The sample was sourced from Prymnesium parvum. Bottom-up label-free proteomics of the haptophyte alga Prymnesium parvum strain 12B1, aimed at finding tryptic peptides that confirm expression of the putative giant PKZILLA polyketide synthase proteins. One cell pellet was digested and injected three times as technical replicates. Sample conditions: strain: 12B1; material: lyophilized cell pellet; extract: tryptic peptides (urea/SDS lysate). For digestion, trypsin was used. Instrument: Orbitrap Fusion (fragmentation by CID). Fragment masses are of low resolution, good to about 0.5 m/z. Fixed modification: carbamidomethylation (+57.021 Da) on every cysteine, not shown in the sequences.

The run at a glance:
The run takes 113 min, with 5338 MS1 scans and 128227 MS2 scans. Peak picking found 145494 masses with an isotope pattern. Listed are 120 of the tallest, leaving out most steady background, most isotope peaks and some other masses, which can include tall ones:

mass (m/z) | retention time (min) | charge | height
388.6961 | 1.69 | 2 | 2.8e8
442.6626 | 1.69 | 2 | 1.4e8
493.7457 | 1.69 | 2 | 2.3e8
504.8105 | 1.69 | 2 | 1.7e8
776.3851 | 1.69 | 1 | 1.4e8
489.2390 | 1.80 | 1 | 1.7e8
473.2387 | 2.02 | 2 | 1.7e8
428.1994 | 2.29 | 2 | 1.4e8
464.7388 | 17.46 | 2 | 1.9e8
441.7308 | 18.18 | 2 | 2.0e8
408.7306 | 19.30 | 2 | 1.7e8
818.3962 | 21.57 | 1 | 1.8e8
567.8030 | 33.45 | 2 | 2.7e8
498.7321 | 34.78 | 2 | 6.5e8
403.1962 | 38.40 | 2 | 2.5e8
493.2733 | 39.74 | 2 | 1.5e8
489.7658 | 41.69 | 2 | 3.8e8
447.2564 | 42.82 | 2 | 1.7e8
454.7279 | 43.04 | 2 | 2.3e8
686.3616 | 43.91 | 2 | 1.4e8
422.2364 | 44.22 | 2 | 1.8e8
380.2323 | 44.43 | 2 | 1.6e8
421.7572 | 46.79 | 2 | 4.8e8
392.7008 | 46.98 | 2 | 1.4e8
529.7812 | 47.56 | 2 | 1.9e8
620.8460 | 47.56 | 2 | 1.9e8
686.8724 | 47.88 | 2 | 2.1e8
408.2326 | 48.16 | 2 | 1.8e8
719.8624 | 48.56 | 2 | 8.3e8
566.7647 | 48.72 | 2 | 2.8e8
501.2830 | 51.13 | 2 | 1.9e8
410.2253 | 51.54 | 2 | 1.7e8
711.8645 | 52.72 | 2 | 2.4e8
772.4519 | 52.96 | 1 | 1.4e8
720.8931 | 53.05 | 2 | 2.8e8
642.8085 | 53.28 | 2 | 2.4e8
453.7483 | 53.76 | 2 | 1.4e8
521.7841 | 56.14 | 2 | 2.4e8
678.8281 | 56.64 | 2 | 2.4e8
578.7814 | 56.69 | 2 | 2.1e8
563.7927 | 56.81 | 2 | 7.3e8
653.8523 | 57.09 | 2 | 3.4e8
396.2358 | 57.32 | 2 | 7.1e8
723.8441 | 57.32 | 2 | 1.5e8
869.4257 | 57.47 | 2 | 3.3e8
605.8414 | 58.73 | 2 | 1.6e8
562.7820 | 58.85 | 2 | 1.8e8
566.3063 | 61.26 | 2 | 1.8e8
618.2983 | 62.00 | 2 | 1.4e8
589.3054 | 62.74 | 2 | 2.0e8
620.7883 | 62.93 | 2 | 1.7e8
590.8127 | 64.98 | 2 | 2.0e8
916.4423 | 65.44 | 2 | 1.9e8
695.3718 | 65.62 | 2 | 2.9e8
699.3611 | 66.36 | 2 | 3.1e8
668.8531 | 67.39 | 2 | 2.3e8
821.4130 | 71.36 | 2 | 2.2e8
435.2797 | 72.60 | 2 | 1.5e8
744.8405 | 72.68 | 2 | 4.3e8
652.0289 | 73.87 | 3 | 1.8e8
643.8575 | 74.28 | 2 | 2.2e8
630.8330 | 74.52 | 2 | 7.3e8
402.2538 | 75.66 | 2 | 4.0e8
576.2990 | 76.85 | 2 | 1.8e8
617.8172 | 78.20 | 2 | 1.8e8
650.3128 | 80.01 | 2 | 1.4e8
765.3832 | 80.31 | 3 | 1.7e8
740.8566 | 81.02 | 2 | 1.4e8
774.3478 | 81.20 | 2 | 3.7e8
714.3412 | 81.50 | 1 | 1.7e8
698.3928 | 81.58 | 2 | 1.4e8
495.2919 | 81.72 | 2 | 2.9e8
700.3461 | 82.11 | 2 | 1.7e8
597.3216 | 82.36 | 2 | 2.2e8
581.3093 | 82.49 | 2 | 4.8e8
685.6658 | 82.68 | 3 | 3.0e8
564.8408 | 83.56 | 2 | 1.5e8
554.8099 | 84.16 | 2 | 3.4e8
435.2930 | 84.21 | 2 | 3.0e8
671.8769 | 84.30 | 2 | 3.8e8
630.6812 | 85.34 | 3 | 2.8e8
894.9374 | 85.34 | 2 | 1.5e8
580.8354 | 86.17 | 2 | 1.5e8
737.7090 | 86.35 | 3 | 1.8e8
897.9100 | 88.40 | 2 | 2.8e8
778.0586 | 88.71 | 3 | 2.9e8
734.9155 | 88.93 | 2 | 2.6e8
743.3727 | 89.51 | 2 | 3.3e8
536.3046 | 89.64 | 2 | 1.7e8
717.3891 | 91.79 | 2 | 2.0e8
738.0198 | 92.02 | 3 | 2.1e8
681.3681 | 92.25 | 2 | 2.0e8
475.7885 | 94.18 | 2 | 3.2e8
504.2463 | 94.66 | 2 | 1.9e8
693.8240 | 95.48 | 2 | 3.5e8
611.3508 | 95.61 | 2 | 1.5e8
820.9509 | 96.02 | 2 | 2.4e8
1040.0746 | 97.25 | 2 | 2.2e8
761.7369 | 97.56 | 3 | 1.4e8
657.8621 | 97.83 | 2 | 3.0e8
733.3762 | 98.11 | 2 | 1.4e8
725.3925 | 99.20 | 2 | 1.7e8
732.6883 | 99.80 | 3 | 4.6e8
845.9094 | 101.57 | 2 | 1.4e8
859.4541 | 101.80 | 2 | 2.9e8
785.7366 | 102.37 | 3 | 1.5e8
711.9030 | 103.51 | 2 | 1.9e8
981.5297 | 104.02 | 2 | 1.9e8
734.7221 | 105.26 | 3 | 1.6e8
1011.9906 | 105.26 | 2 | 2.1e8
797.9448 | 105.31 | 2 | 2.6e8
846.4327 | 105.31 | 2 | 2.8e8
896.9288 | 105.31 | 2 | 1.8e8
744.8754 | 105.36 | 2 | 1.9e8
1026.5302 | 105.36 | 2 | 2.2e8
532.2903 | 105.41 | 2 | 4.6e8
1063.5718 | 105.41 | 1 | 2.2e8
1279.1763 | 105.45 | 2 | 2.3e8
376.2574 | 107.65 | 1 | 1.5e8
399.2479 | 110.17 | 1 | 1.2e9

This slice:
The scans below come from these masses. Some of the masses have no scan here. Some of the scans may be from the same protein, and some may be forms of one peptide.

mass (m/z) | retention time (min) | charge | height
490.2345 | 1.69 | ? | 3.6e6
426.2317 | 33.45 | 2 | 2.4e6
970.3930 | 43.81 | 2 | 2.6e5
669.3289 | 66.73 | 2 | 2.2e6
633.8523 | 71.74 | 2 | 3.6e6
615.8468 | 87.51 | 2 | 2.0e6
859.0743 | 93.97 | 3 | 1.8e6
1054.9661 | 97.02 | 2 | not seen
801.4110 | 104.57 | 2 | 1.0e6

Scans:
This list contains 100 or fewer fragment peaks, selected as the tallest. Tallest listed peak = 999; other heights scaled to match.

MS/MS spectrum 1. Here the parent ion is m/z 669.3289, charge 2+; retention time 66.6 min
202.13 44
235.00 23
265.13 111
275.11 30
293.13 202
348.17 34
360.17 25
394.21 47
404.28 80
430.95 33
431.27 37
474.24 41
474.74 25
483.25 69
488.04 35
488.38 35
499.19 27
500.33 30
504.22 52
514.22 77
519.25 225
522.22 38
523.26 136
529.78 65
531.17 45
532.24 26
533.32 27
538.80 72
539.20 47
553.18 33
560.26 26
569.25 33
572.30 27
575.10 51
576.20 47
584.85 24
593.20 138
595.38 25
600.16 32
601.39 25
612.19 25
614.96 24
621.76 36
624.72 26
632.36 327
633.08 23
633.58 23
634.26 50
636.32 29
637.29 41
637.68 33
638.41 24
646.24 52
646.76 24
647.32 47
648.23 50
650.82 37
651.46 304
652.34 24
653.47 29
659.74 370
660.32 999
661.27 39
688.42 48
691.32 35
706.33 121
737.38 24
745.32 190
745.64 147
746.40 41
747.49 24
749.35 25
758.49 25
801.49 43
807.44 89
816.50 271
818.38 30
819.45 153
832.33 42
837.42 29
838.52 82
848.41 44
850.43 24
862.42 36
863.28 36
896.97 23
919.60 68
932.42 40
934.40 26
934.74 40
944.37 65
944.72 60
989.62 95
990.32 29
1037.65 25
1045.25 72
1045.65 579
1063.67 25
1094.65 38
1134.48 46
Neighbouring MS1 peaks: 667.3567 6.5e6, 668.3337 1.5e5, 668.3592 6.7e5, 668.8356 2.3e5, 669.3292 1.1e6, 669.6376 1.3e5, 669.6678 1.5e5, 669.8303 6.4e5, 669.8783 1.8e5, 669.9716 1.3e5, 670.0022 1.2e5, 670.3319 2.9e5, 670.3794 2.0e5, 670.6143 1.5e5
Interpretation: YETQALLDEAGK, 99%
From: fructose-bisphosphatase (AB1Y20_004651, A0AB34IX64)
Ion assignments: 660.32 parent-H2O^2 | 1045.65 y10 | 632.36 y6 | 816.50 y8 | 519.25 y5 | 293.13 b2 | 745.32 y7 | 819.45 b7 | 593.20 b5 | 523.26 y10^2 | 706.33 b6 | 265.13 a2 | 404.28 y4 | 504.22 b4-H2O | 688.42 b6-H2O | 394.21 b3 | 1134.48 b10 | 801.49 b7-H2O | 522.22 b4 | 934.40 b8

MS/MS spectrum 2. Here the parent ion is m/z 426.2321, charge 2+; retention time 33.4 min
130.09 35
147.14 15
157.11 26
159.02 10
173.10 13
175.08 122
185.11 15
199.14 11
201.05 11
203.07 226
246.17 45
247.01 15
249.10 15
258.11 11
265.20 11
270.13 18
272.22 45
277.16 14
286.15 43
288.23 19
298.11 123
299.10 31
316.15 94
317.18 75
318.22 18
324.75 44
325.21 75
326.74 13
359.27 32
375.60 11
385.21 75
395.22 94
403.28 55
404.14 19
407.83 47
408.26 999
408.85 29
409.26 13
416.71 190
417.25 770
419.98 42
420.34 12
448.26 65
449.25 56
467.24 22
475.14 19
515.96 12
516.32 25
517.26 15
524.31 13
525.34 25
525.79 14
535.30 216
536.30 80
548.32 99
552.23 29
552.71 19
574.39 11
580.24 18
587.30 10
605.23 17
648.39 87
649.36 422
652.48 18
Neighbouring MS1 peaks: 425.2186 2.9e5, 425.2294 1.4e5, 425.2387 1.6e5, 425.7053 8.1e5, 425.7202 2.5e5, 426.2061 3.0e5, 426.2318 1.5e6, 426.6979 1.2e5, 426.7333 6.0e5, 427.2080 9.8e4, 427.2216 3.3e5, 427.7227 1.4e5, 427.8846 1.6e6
Interpretation: TTTYIPR, 99%
From: Casein kinase II subunit beta (AB1Y20_006212, A0AB34J247)
Ion assignments: 417.25 parent-H2O^2 | 649.36 y5 | 203.07 b2 | 175.08 y1 or a2 | 548.32 y4 | 316.15 y5-H2O^2 | 385.21 y3 | 325.21 y5^2 | 272.22 y2 | 286.15 b3-H2O | 157.11 y1-H2O | 467.24 b4

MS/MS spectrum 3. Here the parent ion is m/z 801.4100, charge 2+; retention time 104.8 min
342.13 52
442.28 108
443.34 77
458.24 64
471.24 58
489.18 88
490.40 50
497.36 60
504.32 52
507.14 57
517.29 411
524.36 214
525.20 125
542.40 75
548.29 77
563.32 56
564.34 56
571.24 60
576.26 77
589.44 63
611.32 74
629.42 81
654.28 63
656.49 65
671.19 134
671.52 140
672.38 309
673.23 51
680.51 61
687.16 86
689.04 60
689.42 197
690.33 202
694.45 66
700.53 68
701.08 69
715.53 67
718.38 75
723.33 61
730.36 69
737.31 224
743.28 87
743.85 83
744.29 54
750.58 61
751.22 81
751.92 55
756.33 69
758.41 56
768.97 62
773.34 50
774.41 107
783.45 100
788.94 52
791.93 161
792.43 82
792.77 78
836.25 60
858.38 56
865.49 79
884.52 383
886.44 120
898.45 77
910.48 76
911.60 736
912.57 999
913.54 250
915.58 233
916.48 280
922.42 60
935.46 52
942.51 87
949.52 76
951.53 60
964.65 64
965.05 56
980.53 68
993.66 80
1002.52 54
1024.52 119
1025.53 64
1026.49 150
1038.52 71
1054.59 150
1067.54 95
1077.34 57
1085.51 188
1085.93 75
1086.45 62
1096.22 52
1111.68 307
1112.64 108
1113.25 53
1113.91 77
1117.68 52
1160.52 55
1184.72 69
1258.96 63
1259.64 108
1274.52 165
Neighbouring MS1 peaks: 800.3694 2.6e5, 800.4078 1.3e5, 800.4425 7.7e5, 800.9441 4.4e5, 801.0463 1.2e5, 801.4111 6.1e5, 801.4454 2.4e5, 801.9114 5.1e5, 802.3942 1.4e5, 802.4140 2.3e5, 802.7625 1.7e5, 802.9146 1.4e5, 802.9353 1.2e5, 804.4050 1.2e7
Interpretation: TLLYGGIFGYPADSK, 99%
From: fructose-bisphosphatase (AB1Y20_004651, A0AB34IX64)
Ion assignments: 517.29 y5 | 884.52 y8 | 1111.68 y11 | 737.31 y7 | 1085.51 b10 | 1274.52 y12 | 1054.59 y10 | 1112.64 y11 13C | 1067.54 b10-H2O | 792.43 parent-H2O^2 | 751.22 y14^2 | 865.49 b8 | 548.29 b5 | 718.38 b7 | 980.53 y9-NH3 | 700.53 b7-H2O | 680.51 y6 | 922.42 b9

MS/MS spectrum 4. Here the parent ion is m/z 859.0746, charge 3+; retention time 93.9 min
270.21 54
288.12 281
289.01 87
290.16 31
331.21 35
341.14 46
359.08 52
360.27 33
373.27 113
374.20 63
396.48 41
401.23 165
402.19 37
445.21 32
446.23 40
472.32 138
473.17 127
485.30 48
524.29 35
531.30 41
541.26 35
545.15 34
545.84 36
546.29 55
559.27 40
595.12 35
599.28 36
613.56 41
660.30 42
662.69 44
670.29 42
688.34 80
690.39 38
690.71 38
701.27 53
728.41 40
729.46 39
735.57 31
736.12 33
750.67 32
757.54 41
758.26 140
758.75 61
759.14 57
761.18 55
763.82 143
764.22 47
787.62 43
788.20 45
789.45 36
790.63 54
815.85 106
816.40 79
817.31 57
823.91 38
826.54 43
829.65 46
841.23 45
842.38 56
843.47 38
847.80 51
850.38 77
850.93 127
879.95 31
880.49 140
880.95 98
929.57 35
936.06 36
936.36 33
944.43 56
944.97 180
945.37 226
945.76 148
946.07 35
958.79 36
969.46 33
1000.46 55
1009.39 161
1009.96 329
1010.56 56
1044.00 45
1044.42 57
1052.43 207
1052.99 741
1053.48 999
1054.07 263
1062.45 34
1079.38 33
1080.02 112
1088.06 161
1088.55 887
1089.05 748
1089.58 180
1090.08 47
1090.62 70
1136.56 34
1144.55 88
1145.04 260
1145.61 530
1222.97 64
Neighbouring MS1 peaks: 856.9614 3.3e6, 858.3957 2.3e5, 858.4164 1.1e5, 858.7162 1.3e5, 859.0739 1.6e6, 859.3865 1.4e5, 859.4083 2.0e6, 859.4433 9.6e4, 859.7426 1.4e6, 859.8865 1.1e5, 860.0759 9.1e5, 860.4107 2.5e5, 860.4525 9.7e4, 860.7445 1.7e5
Interpretation: MGVIASEEEDNPVDVFDDKQLPK, 99%
From: fructose-bisphosphatase (AB1Y20_004651, A0AB34IX64)
Ion assignments: 1052.99 y18^2 | 288.12 b3 | 1145.04 y20^2 | 401.23 b4 | 1088.06 y19^2 | 1009.39 y17^2 | 758.26 y13^2 | 472.32 b5 | 373.27 a4 | 815.85 y14^2 or y22^3 | 688.34 b7 | 485.30 y4 | 559.27 b6 | 728.41 y6 | 402.19 b4 13C | 879.95 y15^2

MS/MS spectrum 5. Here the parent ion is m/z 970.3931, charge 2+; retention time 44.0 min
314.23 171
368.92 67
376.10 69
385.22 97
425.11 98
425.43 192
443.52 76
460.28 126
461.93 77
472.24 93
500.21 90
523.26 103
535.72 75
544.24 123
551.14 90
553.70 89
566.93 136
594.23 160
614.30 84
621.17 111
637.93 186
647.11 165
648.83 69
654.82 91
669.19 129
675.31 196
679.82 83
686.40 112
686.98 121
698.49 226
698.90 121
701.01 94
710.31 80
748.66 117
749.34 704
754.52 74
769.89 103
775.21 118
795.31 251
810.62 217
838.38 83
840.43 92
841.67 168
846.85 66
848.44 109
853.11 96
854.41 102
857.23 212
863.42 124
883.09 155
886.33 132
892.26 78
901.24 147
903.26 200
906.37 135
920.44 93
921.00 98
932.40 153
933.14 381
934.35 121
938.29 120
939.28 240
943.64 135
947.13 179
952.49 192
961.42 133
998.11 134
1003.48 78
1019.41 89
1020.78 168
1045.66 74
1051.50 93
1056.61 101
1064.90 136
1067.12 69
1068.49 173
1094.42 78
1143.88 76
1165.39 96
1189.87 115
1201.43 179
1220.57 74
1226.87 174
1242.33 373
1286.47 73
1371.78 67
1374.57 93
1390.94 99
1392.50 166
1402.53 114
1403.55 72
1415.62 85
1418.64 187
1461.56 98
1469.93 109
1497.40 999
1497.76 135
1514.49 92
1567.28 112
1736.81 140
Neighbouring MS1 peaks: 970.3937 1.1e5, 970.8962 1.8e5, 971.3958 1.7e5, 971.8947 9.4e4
Interpretation: ILSEPSAEDDECDM[+15.9949]QGK, 99%
From: fructose-bisphosphatase (AB1Y20_004651, A0AB34IX64)
Ion assignments: 1497.40 y13 | 749.34 y13^2 | 1242.33 y10 | 698.49 b7 | 314.23 b3 | 594.23 y5 | 1736.81 b15 | 961.42 parent-H2O^2 | 425.11 b4-H2O | 1461.56 b13 | 701.01 y12^2

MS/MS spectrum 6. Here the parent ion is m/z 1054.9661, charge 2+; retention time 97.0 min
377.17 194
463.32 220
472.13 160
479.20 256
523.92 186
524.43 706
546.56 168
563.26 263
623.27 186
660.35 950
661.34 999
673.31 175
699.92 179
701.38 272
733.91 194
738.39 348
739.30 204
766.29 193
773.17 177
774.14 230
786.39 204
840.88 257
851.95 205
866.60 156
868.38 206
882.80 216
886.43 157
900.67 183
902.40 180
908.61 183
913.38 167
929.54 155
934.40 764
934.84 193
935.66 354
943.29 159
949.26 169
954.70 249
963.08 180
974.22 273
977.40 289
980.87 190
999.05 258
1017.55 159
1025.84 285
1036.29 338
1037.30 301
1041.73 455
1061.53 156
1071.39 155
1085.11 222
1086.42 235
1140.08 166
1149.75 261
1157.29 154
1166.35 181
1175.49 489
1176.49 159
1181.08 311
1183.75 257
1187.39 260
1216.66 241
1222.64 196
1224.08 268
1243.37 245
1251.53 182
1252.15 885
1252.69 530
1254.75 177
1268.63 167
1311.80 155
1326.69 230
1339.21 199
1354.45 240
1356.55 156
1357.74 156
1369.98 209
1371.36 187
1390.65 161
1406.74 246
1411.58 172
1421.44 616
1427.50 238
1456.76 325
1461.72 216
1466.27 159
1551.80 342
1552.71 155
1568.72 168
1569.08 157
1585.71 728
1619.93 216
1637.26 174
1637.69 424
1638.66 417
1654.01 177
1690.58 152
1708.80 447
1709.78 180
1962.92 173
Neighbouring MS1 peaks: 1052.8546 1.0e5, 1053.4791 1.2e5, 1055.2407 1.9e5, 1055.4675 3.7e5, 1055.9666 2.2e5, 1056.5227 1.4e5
Interpretation: MGVIASEEEDNPVDVFDDK, 99%
From: fructose-bisphosphatase (AB1Y20_004651, A0AB34IX64)
Ion assignments: 660.35 a7 | 934.40 y8 | 1585.71 b15 | 524.43 y4 | 1421.44 y12 | 1175.49 b11 | 1708.80 y15 | 1637.69 y14 | 1638.66 y14 13C | 738.39 y6 | 739.30 y6 13C | 377.17 y3 | 623.27 y5 | 1709.78 y15 13C | 1962.92 b18 | 1568.72 b15-NH3 | 472.13 b5 | 1176.49 b11 13C | 1061.53 b10

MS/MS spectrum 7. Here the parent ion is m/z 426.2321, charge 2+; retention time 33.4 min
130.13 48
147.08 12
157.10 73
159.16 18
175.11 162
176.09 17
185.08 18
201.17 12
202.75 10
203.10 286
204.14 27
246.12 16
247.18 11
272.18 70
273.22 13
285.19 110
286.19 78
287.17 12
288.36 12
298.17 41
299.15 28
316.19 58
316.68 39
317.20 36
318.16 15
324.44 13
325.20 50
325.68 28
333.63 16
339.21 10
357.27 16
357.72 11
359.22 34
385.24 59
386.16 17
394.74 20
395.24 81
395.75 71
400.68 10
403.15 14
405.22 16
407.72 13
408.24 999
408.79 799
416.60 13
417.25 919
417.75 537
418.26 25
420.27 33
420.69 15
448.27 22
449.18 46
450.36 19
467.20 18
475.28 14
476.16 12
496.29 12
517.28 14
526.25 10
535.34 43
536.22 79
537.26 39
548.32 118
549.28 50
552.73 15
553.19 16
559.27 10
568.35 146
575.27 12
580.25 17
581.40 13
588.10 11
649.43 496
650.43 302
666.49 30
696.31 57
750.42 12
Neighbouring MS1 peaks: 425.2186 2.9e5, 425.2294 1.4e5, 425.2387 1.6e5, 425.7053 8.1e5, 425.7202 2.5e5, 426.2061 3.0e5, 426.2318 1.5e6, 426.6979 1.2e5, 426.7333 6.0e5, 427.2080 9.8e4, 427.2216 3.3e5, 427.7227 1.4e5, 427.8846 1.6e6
The same precursor as scan 2 and at about the same time. The peaks in common include scan 2's b2, y2, y3, y4, y5 and y5^2.
Interpretation: TTTYIPR, 99%
From: Casein kinase II subunit beta (AB1Y20_006212, A0AB34J247)
Ion assignments: 417.25 parent-H2O^2 | 649.43 y5 | 203.10 b2 | 175.11 y1 or a2 | 548.32 y4 | 157.10 y1-H2O | 272.18 y2 | 385.24 y3 | 325.20 y5^2 | 549.28 y4 13C | 449.18 b4-H2O | 386.16 y3 13C

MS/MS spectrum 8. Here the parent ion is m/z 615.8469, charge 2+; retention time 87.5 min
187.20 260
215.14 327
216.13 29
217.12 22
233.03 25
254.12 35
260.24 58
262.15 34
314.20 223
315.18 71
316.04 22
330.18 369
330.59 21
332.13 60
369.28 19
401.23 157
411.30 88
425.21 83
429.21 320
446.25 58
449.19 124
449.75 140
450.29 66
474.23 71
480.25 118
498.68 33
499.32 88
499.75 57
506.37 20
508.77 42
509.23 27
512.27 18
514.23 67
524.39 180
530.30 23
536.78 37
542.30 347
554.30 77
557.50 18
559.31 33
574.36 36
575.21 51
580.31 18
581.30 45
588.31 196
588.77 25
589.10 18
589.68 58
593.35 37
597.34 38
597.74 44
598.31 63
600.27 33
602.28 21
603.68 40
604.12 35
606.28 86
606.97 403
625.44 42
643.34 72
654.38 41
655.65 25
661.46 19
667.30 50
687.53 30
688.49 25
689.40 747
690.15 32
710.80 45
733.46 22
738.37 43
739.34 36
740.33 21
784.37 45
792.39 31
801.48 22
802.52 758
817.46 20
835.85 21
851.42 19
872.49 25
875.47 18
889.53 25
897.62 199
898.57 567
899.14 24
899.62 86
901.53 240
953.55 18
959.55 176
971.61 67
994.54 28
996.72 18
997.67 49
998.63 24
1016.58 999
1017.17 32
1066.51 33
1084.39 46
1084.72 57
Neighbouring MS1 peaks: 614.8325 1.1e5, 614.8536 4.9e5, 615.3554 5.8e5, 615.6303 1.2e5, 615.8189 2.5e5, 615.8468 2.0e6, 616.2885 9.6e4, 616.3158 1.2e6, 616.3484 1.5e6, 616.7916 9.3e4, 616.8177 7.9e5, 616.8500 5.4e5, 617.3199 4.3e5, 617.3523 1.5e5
Interpretation: TLDVLTNDVLK, 99%
From: fructose-bisphosphatase (AB1Y20_004651, A0AB34IX64)
Ion assignments: 1016.58 y9 | 802.52 y7 | 689.40 y6 | 606.97 parent-H2O^2 | 330.18 b3 | 542.30 b5 | 215.14 b2 | 429.21 b4 | 187.20 a2 | 901.53 y8 | 588.31 y5 | 524.39 b5-H2O | 401.23 a4 | 411.30 b4-H2O | 643.34 b6 | 474.23 y4 | 971.61 b9 | 260.24 y2 | 1084.72 b10 | 625.44 b6-H2O | 1066.51 b10-H2O | 872.49 b8

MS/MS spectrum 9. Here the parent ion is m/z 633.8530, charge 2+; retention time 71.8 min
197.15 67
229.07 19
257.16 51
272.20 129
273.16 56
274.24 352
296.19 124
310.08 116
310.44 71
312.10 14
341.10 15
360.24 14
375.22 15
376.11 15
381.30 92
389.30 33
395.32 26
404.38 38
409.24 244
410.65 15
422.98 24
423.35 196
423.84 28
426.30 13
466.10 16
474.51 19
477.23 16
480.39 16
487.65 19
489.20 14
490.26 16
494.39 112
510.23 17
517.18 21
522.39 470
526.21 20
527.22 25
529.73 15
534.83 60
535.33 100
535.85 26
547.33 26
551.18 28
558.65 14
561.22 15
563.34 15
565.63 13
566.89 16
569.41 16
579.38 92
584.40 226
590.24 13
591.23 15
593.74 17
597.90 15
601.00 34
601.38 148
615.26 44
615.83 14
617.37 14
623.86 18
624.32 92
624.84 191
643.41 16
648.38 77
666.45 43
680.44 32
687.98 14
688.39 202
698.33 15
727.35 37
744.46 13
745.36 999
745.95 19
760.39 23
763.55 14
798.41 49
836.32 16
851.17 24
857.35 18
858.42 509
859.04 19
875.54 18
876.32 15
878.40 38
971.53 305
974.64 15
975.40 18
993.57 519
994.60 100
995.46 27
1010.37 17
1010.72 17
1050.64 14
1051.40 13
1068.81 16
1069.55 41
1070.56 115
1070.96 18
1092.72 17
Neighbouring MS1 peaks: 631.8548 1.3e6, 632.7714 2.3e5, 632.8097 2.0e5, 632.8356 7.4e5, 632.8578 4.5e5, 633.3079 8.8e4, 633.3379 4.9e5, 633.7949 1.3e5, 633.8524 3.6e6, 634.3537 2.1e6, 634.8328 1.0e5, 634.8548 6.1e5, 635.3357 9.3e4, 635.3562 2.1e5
Interpretation: VPVILGSPDDVR, 99%
From: fructose-bisphosphatase (AB1Y20_004651, A0AB34IX64)
Ion assignments: 745.36 y7 | 993.57 b10 | 858.42 y8 | 522.39 b5 | 274.24 y2 | 971.53 y9 | 409.24 b4 | 584.40 y11^2 | 688.39 y6 | 624.84 parent-H2O^2 | 601.38 y5 | 296.19 b3 | 1070.56 y10 | 494.39 a5 | 994.60 b10 13C | 381.30 a4 | 579.38 b6 | 648.38 b7-H2O | 197.15 b2 | 257.16 y2-NH3 | 666.45 b7 | 878.40 b9 | 727.35 y7-H2O | 389.30 y3

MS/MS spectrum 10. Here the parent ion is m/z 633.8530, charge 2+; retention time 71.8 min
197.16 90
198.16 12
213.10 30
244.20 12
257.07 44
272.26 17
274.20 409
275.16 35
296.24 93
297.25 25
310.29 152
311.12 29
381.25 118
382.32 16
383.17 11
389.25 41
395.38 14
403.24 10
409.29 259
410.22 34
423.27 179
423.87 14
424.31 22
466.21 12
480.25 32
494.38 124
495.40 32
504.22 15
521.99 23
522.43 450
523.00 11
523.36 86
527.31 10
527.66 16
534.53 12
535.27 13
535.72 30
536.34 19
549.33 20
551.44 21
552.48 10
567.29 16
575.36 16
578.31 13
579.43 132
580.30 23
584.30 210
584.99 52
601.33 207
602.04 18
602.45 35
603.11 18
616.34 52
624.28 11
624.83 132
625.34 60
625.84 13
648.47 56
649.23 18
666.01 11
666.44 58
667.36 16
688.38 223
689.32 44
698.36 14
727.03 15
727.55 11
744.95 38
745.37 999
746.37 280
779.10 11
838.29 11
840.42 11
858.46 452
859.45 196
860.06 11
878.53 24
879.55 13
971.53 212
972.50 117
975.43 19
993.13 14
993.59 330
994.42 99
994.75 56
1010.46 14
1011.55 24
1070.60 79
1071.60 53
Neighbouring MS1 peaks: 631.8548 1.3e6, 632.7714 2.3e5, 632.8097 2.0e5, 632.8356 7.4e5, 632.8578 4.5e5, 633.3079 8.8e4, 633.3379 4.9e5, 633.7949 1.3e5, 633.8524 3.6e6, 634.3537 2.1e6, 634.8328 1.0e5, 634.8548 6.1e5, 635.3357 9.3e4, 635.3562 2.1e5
Same precursor as scan 9 and at about the same time. Recurring here: scan 9's y2, y3, y5, y6, y7, y8, y9 and y10.
Interpretation: VPVILGSPDDVR, 99%
From: fructose-bisphosphatase (AB1Y20_004651, A0AB34IX64)
Ion assignments: 745.37 y7 | 858.46 y8 | 522.43 b5 | 274.20 y2 | 993.59 b10 | 746.37 y7 13C | 409.29 b4 | 688.38 y6 | 971.53 y9 | 584.30 y5-NH3 or y11^2 | 601.33 y5 | 859.45 y8 13C | 579.43 b6 | 624.83 parent-H2O^2 | 494.38 a5 | 381.25 a4 | 972.50 y9 13C | 994.42 b10 13C | 296.24 b3 | 197.16 b2 | 1070.60 y10 | 666.44 b7 | 648.47 b7-H2O | 1071.60 y10 13C | 689.32 y6 13C | 389.25 y3 | 410.22 b4 13C | 878.53 b9 | 580.30 b6 13C | 551.44 a6 | 667.36 b7 13C | 879.55 b9 13C

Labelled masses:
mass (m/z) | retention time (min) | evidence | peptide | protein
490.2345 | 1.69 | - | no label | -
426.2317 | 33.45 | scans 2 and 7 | TTTYIPR | Casein kinase II subunit beta (A0AB34J247)
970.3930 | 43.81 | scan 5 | ILSEPSAEDDECDM[+15.9949]QGK | fructose-bisphosphatase (A0AB34IX64)
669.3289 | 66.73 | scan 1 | YETQALLDEAGK | fructose-bisphosphatase (A0AB34IX64)
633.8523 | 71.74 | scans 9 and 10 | VPVILGSPDDVR | fructose-bisphosphatase (A0AB34IX64)
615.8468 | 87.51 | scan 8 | TLDVLTNDVLK | fructose-bisphosphatase (A0AB34IX64)
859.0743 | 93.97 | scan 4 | MGVIASEEEDNPVDVFDDKQLPK | fructose-bisphosphatase (A0AB34IX64)
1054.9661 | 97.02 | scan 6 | MGVIASEEEDNPVDVFDDK | fructose-bisphosphatase (A0AB34IX64)
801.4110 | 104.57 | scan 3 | TLLYGGIFGYPADSK | fructose-bisphosphatase (A0AB34IX64)

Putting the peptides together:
- Scans 1, 3, 4, 5, 6, 8, 9 and 10: 7 peptides of fructose-bisphosphatase (AB1Y20_004651, A0AB34IX64). These scans cover residues 115-125, 134-168, 213-229, 342-356 and 401-412 of its 482 residues.